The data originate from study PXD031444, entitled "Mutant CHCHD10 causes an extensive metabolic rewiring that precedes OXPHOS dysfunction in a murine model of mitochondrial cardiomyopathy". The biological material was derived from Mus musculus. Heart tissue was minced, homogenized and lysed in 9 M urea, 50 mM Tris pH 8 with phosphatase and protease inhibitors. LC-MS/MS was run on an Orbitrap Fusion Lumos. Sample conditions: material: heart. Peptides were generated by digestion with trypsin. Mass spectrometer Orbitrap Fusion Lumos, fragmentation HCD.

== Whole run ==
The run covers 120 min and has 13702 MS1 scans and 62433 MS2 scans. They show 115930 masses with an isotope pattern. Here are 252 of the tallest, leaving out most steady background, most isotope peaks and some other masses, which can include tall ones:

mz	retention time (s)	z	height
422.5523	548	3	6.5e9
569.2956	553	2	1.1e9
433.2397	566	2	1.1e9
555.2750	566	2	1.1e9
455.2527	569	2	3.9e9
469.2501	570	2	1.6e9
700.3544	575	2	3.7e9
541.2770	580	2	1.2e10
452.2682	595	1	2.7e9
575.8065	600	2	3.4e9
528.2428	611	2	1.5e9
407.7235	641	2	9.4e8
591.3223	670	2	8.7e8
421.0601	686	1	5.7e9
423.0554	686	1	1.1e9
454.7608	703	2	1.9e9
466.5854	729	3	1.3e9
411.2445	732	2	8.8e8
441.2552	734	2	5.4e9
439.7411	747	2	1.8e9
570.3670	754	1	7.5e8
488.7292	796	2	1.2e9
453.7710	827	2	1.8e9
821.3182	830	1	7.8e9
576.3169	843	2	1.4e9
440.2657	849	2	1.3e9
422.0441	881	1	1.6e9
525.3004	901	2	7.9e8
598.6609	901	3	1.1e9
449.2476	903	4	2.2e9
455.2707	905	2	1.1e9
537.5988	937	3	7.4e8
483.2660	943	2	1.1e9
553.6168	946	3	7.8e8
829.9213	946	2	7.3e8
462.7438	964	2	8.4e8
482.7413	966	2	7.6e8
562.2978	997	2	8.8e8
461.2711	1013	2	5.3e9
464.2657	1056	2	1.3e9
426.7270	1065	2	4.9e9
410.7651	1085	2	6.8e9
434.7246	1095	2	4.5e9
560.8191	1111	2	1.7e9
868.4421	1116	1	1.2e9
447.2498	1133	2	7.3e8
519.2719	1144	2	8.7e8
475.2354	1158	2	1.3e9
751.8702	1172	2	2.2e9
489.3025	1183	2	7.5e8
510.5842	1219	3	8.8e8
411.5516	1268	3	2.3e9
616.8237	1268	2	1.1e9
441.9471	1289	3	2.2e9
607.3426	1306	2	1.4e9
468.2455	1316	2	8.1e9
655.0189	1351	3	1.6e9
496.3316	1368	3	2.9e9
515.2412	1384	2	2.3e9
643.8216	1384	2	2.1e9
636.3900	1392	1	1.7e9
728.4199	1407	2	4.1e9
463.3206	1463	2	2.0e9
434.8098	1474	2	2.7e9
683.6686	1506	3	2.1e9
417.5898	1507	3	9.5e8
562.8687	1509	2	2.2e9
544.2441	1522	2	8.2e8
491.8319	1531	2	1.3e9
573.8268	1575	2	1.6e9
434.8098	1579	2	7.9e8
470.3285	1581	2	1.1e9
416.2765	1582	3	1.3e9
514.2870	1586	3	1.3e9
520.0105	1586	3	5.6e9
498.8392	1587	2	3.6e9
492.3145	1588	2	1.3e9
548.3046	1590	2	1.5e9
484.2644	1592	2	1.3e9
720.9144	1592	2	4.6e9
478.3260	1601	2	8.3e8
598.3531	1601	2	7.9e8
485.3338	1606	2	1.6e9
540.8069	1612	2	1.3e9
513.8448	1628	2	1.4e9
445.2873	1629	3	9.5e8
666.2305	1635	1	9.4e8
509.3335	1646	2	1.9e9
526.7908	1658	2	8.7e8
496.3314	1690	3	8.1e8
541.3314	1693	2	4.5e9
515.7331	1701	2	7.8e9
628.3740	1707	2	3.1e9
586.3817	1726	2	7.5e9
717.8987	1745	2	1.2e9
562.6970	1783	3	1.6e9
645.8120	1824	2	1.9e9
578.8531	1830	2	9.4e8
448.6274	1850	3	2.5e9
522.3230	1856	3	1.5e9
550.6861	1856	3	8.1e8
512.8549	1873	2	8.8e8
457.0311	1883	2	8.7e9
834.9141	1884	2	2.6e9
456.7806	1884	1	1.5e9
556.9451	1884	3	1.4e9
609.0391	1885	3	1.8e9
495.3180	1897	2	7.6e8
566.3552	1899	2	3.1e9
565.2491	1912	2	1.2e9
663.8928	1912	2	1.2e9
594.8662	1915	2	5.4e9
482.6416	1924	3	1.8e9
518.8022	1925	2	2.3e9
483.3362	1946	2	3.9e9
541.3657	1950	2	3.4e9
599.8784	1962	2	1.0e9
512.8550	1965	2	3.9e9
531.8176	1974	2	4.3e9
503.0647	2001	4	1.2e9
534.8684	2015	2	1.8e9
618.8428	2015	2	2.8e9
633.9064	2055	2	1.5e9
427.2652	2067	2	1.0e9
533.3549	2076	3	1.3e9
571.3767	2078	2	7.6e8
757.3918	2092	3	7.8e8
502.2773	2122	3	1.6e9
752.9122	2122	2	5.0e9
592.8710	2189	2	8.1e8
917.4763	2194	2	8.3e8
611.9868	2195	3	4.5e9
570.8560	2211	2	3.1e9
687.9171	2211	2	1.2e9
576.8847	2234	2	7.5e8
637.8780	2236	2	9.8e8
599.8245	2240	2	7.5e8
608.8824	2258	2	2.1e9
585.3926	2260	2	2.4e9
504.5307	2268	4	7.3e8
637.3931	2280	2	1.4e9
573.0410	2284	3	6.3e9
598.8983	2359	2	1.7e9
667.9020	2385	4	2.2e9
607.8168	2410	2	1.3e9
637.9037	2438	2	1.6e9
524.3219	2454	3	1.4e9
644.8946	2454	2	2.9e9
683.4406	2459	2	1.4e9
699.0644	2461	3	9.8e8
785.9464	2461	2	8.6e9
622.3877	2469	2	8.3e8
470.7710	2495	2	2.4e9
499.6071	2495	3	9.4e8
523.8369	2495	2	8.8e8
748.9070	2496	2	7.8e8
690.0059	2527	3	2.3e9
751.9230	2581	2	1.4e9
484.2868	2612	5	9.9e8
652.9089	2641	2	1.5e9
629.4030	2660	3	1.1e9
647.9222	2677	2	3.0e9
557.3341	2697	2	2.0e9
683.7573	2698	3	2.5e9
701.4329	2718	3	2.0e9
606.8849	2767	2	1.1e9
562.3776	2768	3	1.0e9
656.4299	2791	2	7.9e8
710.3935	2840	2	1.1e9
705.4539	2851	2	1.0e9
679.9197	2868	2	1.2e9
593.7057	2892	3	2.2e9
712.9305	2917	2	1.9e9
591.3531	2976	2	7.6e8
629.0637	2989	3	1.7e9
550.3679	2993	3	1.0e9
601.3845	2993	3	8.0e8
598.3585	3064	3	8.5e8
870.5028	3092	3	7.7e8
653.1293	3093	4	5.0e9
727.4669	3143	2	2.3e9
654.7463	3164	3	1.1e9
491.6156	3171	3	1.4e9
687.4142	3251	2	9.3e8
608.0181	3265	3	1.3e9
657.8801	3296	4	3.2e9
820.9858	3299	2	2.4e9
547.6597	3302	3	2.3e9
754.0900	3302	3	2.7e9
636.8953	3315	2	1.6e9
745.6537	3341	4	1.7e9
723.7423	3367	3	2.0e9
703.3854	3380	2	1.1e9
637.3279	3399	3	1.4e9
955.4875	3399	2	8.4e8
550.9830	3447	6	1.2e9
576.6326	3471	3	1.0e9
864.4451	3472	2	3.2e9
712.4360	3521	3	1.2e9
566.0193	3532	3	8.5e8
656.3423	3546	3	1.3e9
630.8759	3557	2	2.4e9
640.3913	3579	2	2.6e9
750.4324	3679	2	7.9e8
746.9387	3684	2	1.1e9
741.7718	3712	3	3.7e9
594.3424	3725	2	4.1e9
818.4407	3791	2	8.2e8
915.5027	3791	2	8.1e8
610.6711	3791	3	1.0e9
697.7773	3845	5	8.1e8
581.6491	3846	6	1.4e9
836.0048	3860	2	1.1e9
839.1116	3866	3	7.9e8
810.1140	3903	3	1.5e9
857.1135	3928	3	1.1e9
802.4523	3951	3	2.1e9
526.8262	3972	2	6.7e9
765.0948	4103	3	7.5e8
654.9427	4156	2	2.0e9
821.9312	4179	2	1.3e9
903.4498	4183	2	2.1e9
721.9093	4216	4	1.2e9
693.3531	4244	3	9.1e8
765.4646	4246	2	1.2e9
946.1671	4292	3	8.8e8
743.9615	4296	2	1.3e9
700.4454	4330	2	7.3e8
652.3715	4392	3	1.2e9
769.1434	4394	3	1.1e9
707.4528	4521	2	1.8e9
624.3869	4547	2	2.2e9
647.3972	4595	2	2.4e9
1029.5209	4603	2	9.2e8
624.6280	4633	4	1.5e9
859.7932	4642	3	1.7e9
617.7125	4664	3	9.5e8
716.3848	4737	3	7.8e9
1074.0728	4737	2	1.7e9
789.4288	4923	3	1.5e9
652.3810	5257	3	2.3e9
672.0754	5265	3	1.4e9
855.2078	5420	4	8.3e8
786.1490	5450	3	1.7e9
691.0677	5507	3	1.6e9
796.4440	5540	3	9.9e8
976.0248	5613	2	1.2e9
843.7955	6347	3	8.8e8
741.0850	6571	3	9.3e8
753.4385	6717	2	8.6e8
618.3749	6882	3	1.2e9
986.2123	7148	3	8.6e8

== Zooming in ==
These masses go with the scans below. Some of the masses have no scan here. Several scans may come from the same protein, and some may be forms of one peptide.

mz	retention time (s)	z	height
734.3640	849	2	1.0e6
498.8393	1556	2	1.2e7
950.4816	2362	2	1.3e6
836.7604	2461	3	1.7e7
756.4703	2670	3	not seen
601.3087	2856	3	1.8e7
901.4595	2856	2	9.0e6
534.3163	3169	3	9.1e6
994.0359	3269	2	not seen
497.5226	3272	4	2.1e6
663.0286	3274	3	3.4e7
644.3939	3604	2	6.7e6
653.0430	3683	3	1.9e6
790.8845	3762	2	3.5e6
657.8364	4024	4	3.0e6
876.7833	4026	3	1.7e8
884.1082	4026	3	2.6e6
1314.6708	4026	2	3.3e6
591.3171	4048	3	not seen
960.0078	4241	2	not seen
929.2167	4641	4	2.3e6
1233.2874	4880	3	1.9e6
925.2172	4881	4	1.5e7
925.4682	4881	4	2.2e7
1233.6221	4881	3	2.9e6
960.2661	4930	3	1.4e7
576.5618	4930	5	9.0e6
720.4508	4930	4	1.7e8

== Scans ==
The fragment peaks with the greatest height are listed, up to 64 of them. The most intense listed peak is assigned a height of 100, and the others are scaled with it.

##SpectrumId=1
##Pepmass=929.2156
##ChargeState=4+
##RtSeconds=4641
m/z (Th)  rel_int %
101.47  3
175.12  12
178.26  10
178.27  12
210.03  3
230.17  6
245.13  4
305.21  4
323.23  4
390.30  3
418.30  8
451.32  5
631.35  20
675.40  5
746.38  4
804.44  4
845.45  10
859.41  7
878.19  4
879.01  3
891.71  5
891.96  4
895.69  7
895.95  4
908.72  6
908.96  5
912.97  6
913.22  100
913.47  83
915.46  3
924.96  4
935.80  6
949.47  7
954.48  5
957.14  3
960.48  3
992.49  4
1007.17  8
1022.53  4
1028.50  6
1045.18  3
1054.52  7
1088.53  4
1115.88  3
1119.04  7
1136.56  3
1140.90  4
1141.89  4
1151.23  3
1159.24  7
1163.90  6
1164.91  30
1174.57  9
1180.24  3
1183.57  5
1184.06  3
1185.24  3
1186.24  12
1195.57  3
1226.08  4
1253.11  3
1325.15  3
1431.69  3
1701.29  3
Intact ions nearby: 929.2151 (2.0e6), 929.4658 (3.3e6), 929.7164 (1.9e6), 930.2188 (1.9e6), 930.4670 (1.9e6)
Annotated peaks:
175.12 → y1
631.35 → y6
746.38 → y7
845.45 → y8
960.48 → y9
1088.53 → y10
954.48 → y17²⁺
1119.04 → y20²⁺
1183.57 → y21²⁺
418.30 → b1
675.40 → b3
804.44 → b4
1054.52 → b15²⁺
957.14 → b21³⁺
1028.50 → b23³⁺
1174.57 → y21-H2O²⁺
1253.11 → y22-NH3²⁺
390.30 → a1
913.22 → prec-CH4SO⁴⁺
924.96 → prec-NH3⁴⁺
305.21 → whole tag
913.47 → prec-CH4SO⁴⁺ M+1
Candidate: [TMTpro]-LQEEM[Oxidation]LQREEAESTLQSFRQDVDNASLAR
Probability: 0.90

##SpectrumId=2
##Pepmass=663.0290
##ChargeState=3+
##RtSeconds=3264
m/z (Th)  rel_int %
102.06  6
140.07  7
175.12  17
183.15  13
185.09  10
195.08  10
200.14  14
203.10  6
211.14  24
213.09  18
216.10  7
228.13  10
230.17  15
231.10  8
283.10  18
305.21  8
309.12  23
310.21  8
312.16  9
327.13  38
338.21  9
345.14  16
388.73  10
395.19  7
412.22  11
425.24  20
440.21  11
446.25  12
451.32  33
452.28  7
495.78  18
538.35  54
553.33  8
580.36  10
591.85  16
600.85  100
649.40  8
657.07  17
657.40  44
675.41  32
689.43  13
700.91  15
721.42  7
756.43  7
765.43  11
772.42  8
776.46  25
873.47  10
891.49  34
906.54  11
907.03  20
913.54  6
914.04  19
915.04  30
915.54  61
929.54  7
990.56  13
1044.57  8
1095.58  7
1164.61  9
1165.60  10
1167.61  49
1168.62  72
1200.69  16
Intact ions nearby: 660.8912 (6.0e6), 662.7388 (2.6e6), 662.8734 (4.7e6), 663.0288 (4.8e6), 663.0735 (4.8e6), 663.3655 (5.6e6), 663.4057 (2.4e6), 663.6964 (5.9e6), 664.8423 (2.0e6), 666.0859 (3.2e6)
Annotated peaks:
451.32 → y1
538.35 → y2
675.41 → y3
338.21 → y3²⁺
776.46 → y4
388.73 → y4²⁺
891.49 → y5
446.25 → y5²⁺
990.56 → y6
495.78 → y6²⁺
1200.69 → y8
600.85 → y8²⁺
657.40 → y9²⁺
700.91 → y10²⁺
765.43 → y11²⁺
231.10 → b2
345.14 → b3
591.85 → y8-H2O²⁺
756.43 → y11-H2O²⁺
213.09 → b2-H2O
327.13 → b3-H2O
440.21 → b4-H2O
102.06 → a1
203.10 → a2
183.15 → int LP-CO
200.14 → int NL-CO
211.14 → int LP
216.10 → int TN
228.13 → int NL
310.21 → int PLV
425.24 → int PLVD
305.21 → whole tag
Candidate: ETNLESLPLVDTHSK[TMTpro]
Probability: 0.99

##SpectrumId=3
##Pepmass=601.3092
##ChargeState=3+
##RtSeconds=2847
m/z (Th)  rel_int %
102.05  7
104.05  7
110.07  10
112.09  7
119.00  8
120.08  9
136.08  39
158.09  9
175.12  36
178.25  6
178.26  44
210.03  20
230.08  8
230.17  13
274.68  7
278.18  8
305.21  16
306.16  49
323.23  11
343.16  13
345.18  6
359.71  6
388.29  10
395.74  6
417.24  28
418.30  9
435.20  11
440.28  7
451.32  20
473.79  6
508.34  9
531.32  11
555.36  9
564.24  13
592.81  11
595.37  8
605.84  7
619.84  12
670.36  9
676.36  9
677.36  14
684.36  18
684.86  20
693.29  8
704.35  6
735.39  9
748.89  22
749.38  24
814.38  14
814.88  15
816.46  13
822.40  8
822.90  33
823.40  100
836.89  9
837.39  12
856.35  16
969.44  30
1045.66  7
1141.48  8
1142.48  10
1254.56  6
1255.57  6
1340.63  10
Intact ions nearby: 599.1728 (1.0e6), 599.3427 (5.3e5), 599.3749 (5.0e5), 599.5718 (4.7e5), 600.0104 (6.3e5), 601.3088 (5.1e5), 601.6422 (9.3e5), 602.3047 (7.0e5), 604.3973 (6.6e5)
Annotated peaks:
175.12 → y1
306.16 → y2
435.20 → y3
564.24 → y4
693.29 → y5
856.35 → y6
969.44 → y7
1141.48 → y9
1254.56 → y10
274.68 → b2²⁺
417.24 → b5²⁺
473.79 → b6²⁺
619.84 → b8²⁺
684.36 → b9²⁺
748.89 → b10²⁺
158.09 → y1-NH3
531.32 → b2-NH3
816.46 → b5-NH3
102.05 → imm(E)
104.05 → imm(M)
112.09 → imm(R-NH3)
136.08 → imm(Y)
305.21 → whole tag
684.86 → b9²⁺ M+1
749.38 → b10²⁺ M+1
1142.48 → y9 M+1
1255.57 → y10 M+1
Candidate: [TMTpro]-SRLGDLYEEEMR
Probability: 0.99

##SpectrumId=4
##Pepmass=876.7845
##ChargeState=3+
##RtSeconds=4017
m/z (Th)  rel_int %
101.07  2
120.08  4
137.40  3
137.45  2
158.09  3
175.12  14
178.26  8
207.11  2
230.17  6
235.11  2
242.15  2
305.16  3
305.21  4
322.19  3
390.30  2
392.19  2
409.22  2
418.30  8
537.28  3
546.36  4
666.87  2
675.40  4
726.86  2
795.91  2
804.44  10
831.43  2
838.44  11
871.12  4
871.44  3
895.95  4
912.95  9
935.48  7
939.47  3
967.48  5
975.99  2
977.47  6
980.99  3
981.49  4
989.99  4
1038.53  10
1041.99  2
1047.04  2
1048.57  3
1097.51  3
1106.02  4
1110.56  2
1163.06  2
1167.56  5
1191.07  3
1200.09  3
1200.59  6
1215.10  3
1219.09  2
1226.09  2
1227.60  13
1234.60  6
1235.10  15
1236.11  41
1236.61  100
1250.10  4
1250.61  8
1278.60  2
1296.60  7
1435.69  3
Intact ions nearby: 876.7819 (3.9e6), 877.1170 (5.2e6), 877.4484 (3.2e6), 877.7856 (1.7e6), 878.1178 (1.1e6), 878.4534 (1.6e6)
Against scan 1, the neutral mass is about 1085.50 Da lighter. The peaks in common include scan 1's b1, b3, b4 and y1.
Annotated peaks:
175.12 → y1
322.19 → y2
409.22 → y3
537.28 → y4
838.44 → y7
967.48 → y8
1038.53 → y9
1167.56 → y10
1296.60 → y11
726.86 → y12²⁺
912.95 → y15²⁺
977.47 → y16²⁺
1041.99 → y17²⁺
1106.02 → y18²⁺
418.30 → b1
546.36 → b2
675.40 → b3
804.44 → b4
935.48 → b5
1048.57 → b6
666.87 → b8²⁺
795.91 → b10²⁺
831.43 → b11²⁺
895.95 → b12²⁺
939.47 → b13²⁺
989.99 → b14²⁺
1110.56 → b16²⁺
158.09 → y1-NH3
305.16 → y2-NH3
392.19 → y3-NH3
1278.60 → y11-H2O
1435.69 → y12-NH3
1097.51 → y18-NH3²⁺
980.99 → b14-H2O²⁺
981.49 → b14-NH3²⁺
1219.09 → b18-NH3²⁺
390.30 → a1
207.11 → int SF-CO
235.11 → int SF
242.15 → int LQ
101.07 → imm(Q)
120.08 → imm(F)
305.21 → whole tag
Candidate: [TMTpro]-LQEEMLQREEAESTLQSFR
Probability: 0.99

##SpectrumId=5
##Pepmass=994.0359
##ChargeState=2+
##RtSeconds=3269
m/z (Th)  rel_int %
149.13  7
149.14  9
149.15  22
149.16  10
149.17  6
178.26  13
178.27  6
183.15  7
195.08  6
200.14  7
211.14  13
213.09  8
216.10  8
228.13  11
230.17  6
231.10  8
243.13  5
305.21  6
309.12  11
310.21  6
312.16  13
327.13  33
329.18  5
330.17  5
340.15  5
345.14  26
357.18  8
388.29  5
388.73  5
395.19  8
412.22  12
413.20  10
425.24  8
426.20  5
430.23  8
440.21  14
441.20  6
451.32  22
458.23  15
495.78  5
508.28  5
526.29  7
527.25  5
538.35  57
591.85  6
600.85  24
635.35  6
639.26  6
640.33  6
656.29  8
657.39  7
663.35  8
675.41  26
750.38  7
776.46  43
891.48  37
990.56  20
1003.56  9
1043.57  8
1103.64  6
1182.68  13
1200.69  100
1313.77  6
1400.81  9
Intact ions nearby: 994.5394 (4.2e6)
The same neutral mass as scan 2, at another charge and at about the same time. Shared peaks include scan 2's y2, y3, y4, y5, y6, y8, y8²⁺ and y9²⁺.
Annotated peaks:
451.32 → y1
538.35 → y2
675.41 → y3
776.46 → y4
891.48 → y5
990.56 → y6
1103.64 → y7
1200.69 → y8
600.85 → y8²⁺
1313.77 → y9
657.39 → y9²⁺
1400.81 → y10
231.10 → b2
345.14 → b3
458.23 → b4
1182.68 → y8-H2O
591.85 → y8-H2O²⁺
213.09 → b2-H2O
327.13 → b3-H2O
440.21 → b4-H2O
441.20 → b4-NH3
656.29 → b6-H2O
430.23 → a4
183.15 → int LP-CO
200.14 → int NL-CO
211.14 → int LP
216.10 → int TN
228.13 → int NL
243.13 → int LE
310.21 → int PLV
312.16 → int LES-H2O
329.18 → int TNL
330.17 → int LES
357.18 → int NLE
425.24 → int PLVD
526.29 → int PLVDT
663.35 → int PLVDTH
305.21 → whole tag
Candidate: ETNLESLPLVDTHSK[TMTpro]
Probability: 0.99

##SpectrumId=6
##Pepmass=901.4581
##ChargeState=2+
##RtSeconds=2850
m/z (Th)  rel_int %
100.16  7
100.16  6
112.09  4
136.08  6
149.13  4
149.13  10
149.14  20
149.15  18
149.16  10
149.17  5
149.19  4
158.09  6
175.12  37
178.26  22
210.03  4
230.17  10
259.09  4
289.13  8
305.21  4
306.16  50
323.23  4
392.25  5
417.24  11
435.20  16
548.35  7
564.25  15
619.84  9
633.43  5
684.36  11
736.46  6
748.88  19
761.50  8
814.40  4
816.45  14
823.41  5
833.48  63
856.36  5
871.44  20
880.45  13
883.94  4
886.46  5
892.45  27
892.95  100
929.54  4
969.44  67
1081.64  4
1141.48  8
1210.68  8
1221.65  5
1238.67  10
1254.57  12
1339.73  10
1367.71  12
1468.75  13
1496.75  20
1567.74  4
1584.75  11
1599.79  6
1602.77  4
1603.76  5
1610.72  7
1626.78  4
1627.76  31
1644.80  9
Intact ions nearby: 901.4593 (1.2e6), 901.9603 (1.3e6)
The same neutral mass as scan 3, in a different charge state and at about the same time. The peaks in common include scan 3's y1, y2, y3, y4, y6, y7, y9 and y10.
Annotated peaks:
175.12 → y1
306.16 → y2
435.20 → y3
564.25 → y4
856.36 → y6
969.44 → y7
1141.48 → y9
1254.57 → y10
392.25 → b1
548.35 → b2
833.48 → b5
1238.67 → b8
619.84 → b8²⁺
1367.71 → b9
684.36 → b9²⁺
1496.75 → b10
748.88 → b10²⁺
814.40 → b11²⁺
158.09 → y1-NH3
289.13 → y2-NH3
816.45 → b5-NH3
929.54 → b6-NH3
1221.65 → b8-NH3
633.43 → a3
1210.68 → a8
1339.73 → a9
1468.75 → a10
892.45 → prec-H2O²⁺
892.95 → prec-NH3²⁺
259.09 → int EE
112.09 → imm(R-NH3)
136.08 → imm(Y)
305.21 → whole tag
Candidate: [TMTpro]-SRLGDLYEEEMR
Probability: 0.99

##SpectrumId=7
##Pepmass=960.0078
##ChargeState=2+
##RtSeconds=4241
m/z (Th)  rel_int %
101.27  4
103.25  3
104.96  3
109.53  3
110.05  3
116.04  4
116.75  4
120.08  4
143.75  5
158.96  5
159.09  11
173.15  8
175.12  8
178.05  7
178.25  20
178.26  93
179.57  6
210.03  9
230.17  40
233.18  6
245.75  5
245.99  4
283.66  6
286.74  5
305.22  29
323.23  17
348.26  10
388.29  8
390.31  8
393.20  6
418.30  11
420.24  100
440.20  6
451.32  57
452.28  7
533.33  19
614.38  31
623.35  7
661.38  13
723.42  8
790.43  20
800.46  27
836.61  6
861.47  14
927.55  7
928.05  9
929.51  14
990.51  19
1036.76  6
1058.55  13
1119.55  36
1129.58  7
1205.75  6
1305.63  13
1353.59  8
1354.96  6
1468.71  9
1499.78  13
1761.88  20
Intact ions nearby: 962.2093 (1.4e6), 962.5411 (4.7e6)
Annotated peaks:
451.32 → y1
614.38 → y2
800.46 → y3
929.51 → y4
1058.55 → y5
1129.58 → y6
1499.78 → y9
420.24 → b1
533.33 → b2
661.38 → b3
790.43 → b4
861.47 → b5
990.51 → b6
1119.55 → b7
1305.63 → b8
159.09 → imm(W)
305.22 → whole tag
Candidate: [TMTpro]-N[Deamidated]LQEAEEWYK[TMTpro]
Probability: 0.99

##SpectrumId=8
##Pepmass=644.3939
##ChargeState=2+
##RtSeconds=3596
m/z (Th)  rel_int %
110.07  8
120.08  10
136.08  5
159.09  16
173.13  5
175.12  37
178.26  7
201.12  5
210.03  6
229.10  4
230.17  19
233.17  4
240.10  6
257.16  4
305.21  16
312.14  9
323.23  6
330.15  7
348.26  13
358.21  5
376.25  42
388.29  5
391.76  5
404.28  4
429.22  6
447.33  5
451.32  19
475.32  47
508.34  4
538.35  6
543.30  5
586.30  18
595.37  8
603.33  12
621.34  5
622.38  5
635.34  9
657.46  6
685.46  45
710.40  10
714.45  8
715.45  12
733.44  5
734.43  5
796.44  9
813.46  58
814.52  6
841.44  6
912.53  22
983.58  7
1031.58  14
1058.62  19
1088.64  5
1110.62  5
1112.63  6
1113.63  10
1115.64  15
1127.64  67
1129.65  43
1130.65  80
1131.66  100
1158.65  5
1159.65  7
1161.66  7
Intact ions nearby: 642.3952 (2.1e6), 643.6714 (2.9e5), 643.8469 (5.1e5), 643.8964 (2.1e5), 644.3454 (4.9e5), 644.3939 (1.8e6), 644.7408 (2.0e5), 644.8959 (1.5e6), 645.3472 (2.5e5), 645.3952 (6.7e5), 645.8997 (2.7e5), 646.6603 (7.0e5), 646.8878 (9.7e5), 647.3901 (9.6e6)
Annotated peaks:
175.12 → y1
603.33 → y5
813.46 → y7
912.53 → y8
376.25 → b1
475.32 → b2
685.46 → b4
257.16 → y2-NH3
358.21 → y3-NH3
586.30 → y5-NH3
796.44 → y7-NH3
348.26 → a1
447.33 → a2
657.46 → a4
312.14 → int PMT-H2O
330.15 → int PMT
429.22 → int PMTV
305.21 → whole tag
Candidate: [TMTpro]-AVPLPMTVR
Probability: 0.99

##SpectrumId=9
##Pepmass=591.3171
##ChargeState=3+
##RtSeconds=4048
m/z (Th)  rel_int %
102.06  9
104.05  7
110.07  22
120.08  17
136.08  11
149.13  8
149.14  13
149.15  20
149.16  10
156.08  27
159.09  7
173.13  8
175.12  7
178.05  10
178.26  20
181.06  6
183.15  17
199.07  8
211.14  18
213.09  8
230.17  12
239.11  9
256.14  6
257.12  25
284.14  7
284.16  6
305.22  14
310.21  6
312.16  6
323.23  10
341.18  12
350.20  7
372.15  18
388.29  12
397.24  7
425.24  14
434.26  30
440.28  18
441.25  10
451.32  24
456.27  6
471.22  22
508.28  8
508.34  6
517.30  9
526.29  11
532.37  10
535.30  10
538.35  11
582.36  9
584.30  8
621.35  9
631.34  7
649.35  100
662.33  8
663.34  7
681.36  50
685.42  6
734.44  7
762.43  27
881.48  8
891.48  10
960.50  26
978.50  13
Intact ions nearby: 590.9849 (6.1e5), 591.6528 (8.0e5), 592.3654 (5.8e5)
Annotated peaks:
156.08 → y1
257.12 → y2
372.15 → y3
471.22 → y4
584.30 → y5
681.36 → y6
341.18 → y6²⁺
881.48 → y8
434.26 → b1
535.30 → b2
649.35 → b3
762.43 → b4
891.48 → b5
978.50 → b6
239.11 → y2-H2O
663.34 → y6-H2O
517.30 → b2-H2O
631.34 → b3-H2O
960.50 → b6-H2O
621.35 → a3
734.44 → a4
183.15 → int LP-CO
211.14 → int LP
310.21 → int PLV
425.24 → int PLVD
526.29 → int PLVDT
102.06 → imm(E)
110.07 → imm(H)
305.22 → whole tag
Candidate: [TMTpro]-ETNLESLPLVDTH
Probability: 0.99

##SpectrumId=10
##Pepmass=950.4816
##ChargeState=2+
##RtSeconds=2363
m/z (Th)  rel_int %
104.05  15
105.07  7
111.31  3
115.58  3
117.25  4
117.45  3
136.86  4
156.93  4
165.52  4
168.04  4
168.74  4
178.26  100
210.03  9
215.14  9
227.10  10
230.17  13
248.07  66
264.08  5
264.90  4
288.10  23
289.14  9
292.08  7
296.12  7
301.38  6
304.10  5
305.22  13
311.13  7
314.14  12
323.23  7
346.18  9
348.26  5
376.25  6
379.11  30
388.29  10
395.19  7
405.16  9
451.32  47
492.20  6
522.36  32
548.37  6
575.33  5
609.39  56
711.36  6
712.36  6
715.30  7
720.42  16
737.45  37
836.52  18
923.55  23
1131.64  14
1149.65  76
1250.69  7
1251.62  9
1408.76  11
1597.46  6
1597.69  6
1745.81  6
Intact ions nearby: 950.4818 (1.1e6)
Annotated peaks:
451.32 → y1
522.36 → y2
609.39 → y3
737.45 → y4
836.52 → y5
923.55 → y6
1149.65 → y8
575.33 → y8²⁺
1250.69 → y9
1408.76 → y11
248.07 → b2
379.11 → b3
492.20 → b4
720.42 → y4-NH3
1131.64 → y8-H2O
215.14 → int LT
227.10 → int PE
264.08 → int C[Carbamidomethyl]M-CO
292.08 → int C[Carbamidomethyl]M
296.12 → int PES-H2O
314.14 → int PES
346.18 → int MLT
405.16 → int C[Carbamidomethyl]ML
104.05 → imm(M)
305.22 → whole tag
Candidate: SC[Carbamidomethyl]MLTGTPESVQSAK[TMTpro]
Probability: 0.99

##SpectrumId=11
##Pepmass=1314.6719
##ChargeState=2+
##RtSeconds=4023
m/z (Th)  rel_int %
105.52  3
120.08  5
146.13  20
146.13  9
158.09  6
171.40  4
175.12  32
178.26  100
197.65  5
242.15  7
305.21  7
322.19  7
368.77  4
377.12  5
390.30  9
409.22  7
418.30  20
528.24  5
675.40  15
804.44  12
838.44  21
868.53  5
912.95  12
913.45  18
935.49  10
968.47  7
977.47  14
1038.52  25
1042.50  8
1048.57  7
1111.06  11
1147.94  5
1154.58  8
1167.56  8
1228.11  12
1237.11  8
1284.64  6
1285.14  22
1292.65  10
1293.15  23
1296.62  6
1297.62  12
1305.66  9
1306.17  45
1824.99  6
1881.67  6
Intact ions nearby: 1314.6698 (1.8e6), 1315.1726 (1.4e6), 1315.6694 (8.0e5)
Same neutral mass as scan 4, at another charge and at about the same time. Recurring here: that scan's y2, y3, y7, y9, y10, y11, y15²⁺ and y16²⁺.
Annotated peaks:
175.12 → y1
322.19 → y2
409.22 → y3
838.44 → y7
1038.52 → y9
1167.56 → y10
1296.62 → y11
912.95 → y15²⁺
977.47 → y16²⁺
418.30 → b1
675.40 → b3
804.44 → b4
935.49 → b5
1048.57 → b6
158.09 → y1-NH3
968.47 → y16-H2O²⁺
390.30 → a1
1305.66 → prec-H2O²⁺
1306.17 → prec-NH3²⁺
242.15 → int LQ
120.08 → imm(F)
305.21 → whole tag
913.45 → y15²⁺ M+1
Candidate: [TMTpro]-LQEEMLQREEAESTLQSFR
Probability: 0.99

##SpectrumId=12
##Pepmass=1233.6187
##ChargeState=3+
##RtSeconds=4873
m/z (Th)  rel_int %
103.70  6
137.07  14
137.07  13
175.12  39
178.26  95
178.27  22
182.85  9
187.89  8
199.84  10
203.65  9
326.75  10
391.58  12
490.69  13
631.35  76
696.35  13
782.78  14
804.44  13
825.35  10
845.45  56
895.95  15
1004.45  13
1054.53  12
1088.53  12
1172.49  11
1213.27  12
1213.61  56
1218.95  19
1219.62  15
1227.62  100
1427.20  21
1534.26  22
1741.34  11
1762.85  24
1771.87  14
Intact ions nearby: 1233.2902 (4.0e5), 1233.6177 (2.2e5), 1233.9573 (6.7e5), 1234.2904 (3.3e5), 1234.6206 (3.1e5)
Annotated peaks:
175.12 → y1
631.35 → y6
845.45 → y8
1088.53 → y10
696.35 → y12²⁺
1054.53 → y19²⁺
804.44 → b4
895.95 → b12²⁺
1227.62 → b18²⁺
1427.20 → b21²⁺
1534.26 → b23²⁺
Candidate: [TMTpro]-LQEEMLQREEAESTLQSFRQDVDNASLAR picked at isotope +1
Probability: 0.90

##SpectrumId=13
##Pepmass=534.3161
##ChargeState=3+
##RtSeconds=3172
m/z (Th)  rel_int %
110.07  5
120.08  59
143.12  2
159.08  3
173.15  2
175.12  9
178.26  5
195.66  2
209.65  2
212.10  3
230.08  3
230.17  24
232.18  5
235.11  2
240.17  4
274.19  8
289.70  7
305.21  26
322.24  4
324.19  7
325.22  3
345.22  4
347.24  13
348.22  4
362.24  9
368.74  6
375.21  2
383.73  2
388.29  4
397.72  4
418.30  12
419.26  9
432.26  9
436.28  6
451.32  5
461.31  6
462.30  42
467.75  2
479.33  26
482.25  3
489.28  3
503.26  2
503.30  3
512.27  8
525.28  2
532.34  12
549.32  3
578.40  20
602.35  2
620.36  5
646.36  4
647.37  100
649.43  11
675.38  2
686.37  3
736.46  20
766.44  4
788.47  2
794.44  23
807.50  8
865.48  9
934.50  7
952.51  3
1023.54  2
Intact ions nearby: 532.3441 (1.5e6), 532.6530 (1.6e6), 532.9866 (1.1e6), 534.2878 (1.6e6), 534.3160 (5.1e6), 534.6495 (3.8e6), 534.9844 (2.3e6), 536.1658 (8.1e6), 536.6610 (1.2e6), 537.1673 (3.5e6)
Annotated peaks: no ion series assigned
Candidate: unassigned

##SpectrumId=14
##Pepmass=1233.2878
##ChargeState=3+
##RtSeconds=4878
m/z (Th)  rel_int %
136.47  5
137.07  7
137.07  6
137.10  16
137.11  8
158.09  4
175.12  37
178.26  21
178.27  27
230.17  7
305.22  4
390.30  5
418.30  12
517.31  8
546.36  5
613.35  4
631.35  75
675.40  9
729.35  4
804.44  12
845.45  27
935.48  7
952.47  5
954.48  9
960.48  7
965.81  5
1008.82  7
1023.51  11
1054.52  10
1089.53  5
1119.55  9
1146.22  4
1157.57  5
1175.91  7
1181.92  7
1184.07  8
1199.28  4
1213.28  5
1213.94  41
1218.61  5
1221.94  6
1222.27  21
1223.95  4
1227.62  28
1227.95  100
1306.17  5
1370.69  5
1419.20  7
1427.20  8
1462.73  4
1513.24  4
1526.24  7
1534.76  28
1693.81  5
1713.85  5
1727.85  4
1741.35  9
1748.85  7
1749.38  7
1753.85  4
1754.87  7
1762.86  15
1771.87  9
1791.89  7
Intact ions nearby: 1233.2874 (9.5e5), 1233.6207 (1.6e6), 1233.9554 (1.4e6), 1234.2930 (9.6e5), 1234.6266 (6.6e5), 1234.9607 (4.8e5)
Against scan 1, this peptide measures about 15.99 Da lighter. Recurring here: scan 1's b1, b3, b4, y1, y6, y8, y9 and y17²⁺.
Annotated peaks:
175.12 → y1
517.31 → y5
631.35 → y6
845.45 → y8
960.48 → y9
954.48 → y17²⁺
1054.52 → y19²⁺
418.30 → b1
546.36 → b2
675.40 → b3
804.44 → b4
935.48 → b5
1227.62 → b18²⁺
1427.20 → b21²⁺
158.09 → y1-NH3
613.35 → y6-H2O
729.35 → y7-NH3
1218.61 → b18-H2O²⁺
1753.85 → b28-NH3²⁺
390.30 → a1
305.22 → whole tag
Candidate: [TMTpro]-LQEEMLQREEAESTLQSFRQDVDNASLAR
Probability: 0.90

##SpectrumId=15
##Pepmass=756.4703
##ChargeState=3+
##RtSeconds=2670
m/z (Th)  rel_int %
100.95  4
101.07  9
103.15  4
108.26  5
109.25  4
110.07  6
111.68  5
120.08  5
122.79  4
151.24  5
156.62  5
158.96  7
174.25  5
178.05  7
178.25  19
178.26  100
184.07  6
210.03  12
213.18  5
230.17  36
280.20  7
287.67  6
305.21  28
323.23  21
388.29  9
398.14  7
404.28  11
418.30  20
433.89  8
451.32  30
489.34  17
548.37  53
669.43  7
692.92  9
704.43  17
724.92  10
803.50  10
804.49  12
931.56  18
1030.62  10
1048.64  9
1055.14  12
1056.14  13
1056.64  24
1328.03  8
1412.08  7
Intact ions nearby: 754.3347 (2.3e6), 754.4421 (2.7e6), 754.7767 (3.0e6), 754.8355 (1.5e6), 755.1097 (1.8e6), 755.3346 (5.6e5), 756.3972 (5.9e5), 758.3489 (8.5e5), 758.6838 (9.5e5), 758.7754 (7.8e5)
Annotated peaks:
451.32 → y1
548.37 → y2
418.30 → b1
489.34 → b2
704.43 → b4
803.50 → b5
931.56 → b6
1030.62 → b7
101.07 → imm(Q)
305.21 → whole tag
Candidate: [TMTpro]-LASQVQVQK[TMTpro]EPK[TMTpro]
Probability: 0.99

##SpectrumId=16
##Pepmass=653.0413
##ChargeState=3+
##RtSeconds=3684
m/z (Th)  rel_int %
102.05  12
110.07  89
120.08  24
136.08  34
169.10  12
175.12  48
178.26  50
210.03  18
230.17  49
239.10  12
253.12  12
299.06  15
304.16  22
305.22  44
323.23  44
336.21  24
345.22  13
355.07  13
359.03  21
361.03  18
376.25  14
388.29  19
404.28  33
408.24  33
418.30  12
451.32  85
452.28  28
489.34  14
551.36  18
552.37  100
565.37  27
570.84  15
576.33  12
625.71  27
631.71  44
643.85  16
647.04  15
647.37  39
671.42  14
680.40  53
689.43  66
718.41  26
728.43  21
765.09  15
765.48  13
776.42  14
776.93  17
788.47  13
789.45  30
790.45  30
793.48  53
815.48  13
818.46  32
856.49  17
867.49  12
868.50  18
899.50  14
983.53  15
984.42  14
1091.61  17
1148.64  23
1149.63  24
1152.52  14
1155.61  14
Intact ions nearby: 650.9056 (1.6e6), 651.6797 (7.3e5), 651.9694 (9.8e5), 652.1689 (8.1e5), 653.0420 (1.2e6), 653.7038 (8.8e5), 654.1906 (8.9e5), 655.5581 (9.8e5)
Annotated peaks:
451.32 → y1
552.37 → y2
689.43 → y3
345.22 → y3²⁺
404.28 → b1
551.36 → b2
680.40 → b3
793.48 → b4
1155.61 → b7
671.42 → y3-H2O
336.21 → y3-H2O²⁺
1091.61 → b7-CH4SO
765.48 → a4
631.71 → prec-CH4SO³⁺
647.04 → prec-H2O³⁺
647.37 → prec-NH3³⁺
102.05 → imm(E)
110.07 → imm(H)
120.08 → imm(F)
305.22 → whole tag
Candidate: [TMTpro]-VFELM[Oxidation]TNLHTK[TMTpro]
Probability: 0.99

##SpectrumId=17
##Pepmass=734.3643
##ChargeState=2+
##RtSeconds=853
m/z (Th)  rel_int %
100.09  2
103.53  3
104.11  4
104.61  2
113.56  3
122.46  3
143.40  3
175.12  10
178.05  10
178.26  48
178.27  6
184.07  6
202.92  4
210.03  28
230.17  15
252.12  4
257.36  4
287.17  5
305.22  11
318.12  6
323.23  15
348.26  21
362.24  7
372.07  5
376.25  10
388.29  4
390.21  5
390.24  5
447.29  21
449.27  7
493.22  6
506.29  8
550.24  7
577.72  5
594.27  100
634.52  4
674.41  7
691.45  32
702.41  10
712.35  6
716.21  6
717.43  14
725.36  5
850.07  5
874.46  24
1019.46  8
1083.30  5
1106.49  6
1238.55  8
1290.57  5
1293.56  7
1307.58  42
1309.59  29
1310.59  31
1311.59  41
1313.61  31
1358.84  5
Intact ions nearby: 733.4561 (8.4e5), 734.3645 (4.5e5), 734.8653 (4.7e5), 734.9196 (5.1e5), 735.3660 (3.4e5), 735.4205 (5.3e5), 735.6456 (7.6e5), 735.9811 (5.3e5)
Annotated peaks:
175.12 → y1
493.22 → y4
594.27 → y5
1019.46 → y10
1106.49 → y11
362.24 → b1
449.27 → b2
506.29 → b3
702.41 → b5
874.46 → b7
318.12 → y2-NH3
674.41 → a5
725.36 → prec-H2O²⁺
305.22 → whole tag
Candidate: [TMTpro]-GSGPVGDTGTC[Carbamidomethyl]R
Probability: 0.99

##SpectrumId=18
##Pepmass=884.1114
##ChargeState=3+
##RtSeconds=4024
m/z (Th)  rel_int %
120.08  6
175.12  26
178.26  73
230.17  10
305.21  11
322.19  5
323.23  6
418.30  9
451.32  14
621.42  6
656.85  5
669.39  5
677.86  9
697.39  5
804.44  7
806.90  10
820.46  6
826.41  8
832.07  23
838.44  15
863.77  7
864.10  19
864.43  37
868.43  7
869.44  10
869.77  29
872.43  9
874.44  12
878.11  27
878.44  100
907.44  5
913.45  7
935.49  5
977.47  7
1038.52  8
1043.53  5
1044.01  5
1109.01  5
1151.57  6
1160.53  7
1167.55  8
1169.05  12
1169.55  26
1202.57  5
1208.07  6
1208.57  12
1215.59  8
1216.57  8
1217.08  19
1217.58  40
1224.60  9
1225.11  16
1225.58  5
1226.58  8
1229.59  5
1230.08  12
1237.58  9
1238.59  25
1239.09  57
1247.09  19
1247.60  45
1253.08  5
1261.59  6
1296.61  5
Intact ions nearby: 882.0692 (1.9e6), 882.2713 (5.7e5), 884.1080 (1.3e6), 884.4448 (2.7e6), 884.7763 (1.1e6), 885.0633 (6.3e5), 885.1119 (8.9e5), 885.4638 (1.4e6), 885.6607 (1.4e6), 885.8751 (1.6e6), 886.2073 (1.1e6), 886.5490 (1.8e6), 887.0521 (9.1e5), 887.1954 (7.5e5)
Compared with scan 4, this peptide measures about 21.98 Da heavier. Recurring here: that scan's b1, y1, y2, y7, y9, y11 and y16²⁺. Moved by the same mass, divided by the ion's charge: that scan's b3 to 697.39, b8²⁺ to 677.86, b10²⁺ to 806.90.
Annotated peaks:
175.12 → y1
322.19 → y2
838.44 → y7
1038.52 → y9
1296.61 → y11
977.47 → y16²⁺
418.30 → b1
697.39 → b3
677.86 → b8²⁺
806.90 → b10²⁺
1229.59 → b18-H2O²⁺
1230.08 → b18-NH3²⁺
669.39 → a3
878.11 → prec-H2O³⁺
878.44 → prec-NH3³⁺
120.08 → imm(F)
305.21 → whole tag
Candidate: [TMTpro]-LQEEMLQREEAESTLQSFR with a sodium ion in place of a proton (+21.982 Da) (unlocalised)
Probability: 0.90

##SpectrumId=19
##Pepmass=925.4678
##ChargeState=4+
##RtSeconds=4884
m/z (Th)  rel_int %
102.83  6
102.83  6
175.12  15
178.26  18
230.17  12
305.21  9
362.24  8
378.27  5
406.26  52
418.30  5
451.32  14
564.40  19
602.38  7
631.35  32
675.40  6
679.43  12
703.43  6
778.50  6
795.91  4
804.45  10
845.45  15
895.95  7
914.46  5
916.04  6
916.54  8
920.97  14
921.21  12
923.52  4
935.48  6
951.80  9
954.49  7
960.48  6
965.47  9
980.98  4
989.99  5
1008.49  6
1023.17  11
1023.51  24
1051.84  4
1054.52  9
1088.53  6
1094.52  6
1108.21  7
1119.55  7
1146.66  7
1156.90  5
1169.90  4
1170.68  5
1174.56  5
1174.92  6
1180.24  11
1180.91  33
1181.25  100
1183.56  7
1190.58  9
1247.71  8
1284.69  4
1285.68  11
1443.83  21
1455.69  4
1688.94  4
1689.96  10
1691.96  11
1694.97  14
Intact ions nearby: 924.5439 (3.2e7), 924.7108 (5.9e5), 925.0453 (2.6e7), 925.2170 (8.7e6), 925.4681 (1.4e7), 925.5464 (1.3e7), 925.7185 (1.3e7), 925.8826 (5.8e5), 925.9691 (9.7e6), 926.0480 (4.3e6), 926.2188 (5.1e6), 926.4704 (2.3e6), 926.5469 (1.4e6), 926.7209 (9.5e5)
Annotated peaks:
175.12 → y1
631.35 → y6
845.45 → y8
960.48 → y9
1088.53 → y10
954.49 → y17²⁺
1054.52 → y19²⁺
1183.56 → y21²⁺
965.47 → y25³⁺
1008.49 → y26³⁺
418.30 → b1
675.40 → b3
804.45 → b4
935.48 → b5
795.91 → b10²⁺
895.95 → b12²⁺
989.99 → b14²⁺
951.80 → b21³⁺
1023.17 → b23³⁺
1174.56 → y21-H2O²⁺
980.98 → b14-H2O²⁺
920.97 → prec-NH3⁴⁺
305.21 → whole tag
921.21 → prec-NH3⁴⁺ M+1
1023.51 → b23³⁺ M+1
Candidate: [TMTpro]-LQEEMLQREEAESTLQSFRQDVDNASLAR picked at isotope +1
Probability: 0.90

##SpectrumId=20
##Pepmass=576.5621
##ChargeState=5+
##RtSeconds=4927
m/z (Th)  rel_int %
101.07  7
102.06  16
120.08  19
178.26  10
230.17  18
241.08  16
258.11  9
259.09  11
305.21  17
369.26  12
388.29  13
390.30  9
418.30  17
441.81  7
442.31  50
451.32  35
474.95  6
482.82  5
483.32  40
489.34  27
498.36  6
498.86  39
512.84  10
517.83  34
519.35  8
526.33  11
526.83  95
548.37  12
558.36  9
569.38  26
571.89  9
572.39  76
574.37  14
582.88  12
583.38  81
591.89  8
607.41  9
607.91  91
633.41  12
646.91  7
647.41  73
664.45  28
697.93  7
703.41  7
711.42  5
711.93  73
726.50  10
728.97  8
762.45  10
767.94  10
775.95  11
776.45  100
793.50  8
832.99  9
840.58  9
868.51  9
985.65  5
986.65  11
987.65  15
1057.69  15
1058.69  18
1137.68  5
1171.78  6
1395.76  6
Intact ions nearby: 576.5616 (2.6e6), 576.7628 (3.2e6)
Annotated peaks:
451.32 → y1
442.31 → y2²⁺
498.86 → y3²⁺
572.39 → y4²⁺
607.91 → y5²⁺
664.45 → y6²⁺
728.97 → y7²⁺
793.50 → y8²⁺
369.26 → b1²⁺
483.32 → b3²⁺
526.83 → b4²⁺
583.38 → b5²⁺
647.41 → b6²⁺
711.93 → b7²⁺
776.45 → b8²⁺
832.99 → b9²⁺
868.51 → b10²⁺
517.83 → b4-H2O²⁺
574.37 → b5-H2O²⁺
703.41 → b7-NH3²⁺
767.94 → b8-NH3²⁺
241.08 → int EE-H2O
258.11 → int QE
259.09 → int EE
101.07 → imm(Q)
102.06 → imm(E)
120.08 → imm(F)
305.21 → whole tag
Candidate: [TMTpro]-K[TMTpro]VESLQEEIAFLK[TMTpro]K[TMTpro]
Probability: 0.99

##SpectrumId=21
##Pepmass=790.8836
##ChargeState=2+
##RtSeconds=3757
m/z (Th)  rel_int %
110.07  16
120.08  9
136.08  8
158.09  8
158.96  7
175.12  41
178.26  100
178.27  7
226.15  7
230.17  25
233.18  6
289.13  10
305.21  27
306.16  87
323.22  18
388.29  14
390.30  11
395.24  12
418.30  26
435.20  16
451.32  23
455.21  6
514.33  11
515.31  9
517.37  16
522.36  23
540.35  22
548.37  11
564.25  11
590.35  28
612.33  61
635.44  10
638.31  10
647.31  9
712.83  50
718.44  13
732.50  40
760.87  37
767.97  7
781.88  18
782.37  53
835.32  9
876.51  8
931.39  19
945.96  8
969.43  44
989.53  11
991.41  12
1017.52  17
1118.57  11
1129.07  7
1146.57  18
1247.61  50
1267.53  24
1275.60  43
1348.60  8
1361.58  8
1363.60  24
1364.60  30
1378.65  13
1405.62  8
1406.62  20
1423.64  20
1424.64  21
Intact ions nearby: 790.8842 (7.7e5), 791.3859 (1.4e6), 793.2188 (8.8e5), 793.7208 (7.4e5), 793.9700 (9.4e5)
Relative to scan 6, this peptide measures about 221.15 Da lighter. Recurring here: scan 6's y1, y2, y3, y4 and y7. Moved by the same mass: scan 6's b5 to 612.33 (b3 here), b8 to 1017.52 (b6 here), b9 to 1146.57 (b7 here), b10 to 1275.60 (b8 here).
Annotated peaks:
175.12 → y1
306.16 → y2
435.20 → y3
564.25 → y4
969.43 → y7
418.30 → b1
612.33 → b3
1017.52 → b6
1146.57 → b7
1275.60 → b8
158.09 → y1-NH3
289.13 → y2-NH3
390.30 → a1
989.53 → a6
1118.57 → a7
1247.61 → a8
781.88 → prec-H2O²⁺
782.37 → prec-NH3²⁺
136.08 → imm(Y)
305.21 → whole tag
Candidate: [TMTpro]-LGDLYEEEMR, carrying a sodium ion in place of a proton (+21.982 Da) at an undetermined site
Probability: 0.90

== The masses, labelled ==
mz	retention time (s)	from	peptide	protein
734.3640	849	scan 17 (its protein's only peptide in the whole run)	[TMTpro]-GSGPVGDTGTC[Carbamidomethyl]R	Mindy2 (rests on one peptide)
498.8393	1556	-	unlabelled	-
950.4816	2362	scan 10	SC[Carbamidomethyl]MLTGTPESVQSAK[TMTpro]	Fubp1
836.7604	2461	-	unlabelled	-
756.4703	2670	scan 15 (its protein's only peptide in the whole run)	[TMTpro]-LASQVQVQK[TMTpro]EPK[TMTpro]	Exosc10 (rests on one peptide)
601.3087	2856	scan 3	[TMTpro]-SRLGDLYEEEMR	Vim
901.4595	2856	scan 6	[TMTpro]-SRLGDLYEEEMR	Vim
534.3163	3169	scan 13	unlabelled	-
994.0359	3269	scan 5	ETNLESLPLVDTHSK[TMTpro]	Vim
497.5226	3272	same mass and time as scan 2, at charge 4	ETNLESLPLVDTHSK[TMTpro]	Vim
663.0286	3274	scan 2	ETNLESLPLVDTHSK[TMTpro]	Vim
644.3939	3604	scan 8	[TMTpro]-AVPLPMTVR	Phyhip (or a close relative)
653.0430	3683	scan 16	[TMTpro]-VFELM[Oxidation]TNLHTK[TMTpro]	Psme1
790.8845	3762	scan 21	[TMTpro]-LGDLYEEEMR + a sodium ion in place of a proton (+21.982 Da) (site open)	Vim
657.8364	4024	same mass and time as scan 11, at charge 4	[TMTpro]-LQEEMLQREEAESTLQSFR	Vim
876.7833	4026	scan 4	[TMTpro]-LQEEMLQREEAESTLQSFR	Vim
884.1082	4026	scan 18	[TMTpro]-LQEEMLQREEAESTLQSFR, carrying a sodium ion in place of a proton (+21.982 Da) at an undetermined site	Vim
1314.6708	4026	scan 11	[TMTpro]-LQEEMLQREEAESTLQSFR	Vim
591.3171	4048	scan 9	[TMTpro]-ETNLESLPLVDTH	Vim
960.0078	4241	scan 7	[TMTpro]-N[Deamidated]LQEAEEWYK[TMTpro]	Vim (or a close relative)
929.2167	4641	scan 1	[TMTpro]-LQEEM[Oxidation]LQREEAESTLQSFRQDVDNASLAR	Vim
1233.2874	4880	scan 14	[TMTpro]-LQEEMLQREEAESTLQSFRQDVDNASLAR	Vim
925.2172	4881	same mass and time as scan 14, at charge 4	[TMTpro]-LQEEMLQREEAESTLQSFRQDVDNASLAR	Vim
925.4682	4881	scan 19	[TMTpro]-LQEEMLQREEAESTLQSFRQDVDNASLAR picked at isotope +1	Vim
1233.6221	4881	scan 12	[TMTpro]-LQEEMLQREEAESTLQSFRQDVDNASLAR picked at isotope +1	Vim
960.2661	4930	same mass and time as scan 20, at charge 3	[TMTpro]-K[TMTpro]VESLQEEIAFLK[TMTpro]K[TMTpro]	Vim
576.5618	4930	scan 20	[TMTpro]-K[TMTpro]VESLQEEIAFLK[TMTpro]K[TMTpro]	Vim
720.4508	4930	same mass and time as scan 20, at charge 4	[TMTpro]-K[TMTpro]VESLQEEIAFLK[TMTpro]K[TMTpro]	Vim

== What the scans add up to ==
- Scans 1, 2, 3, 4, 5, 6, 7, 9, 11, 12, 14, 18, 19, 20 and 21: 8 peptides of Vimentin (Vim, P20152). These scans cover residues 144-155, 189-217, 223-236, 283-292 and 425-439 of its 466 residues. 1 of the peptides could also come from a close relative.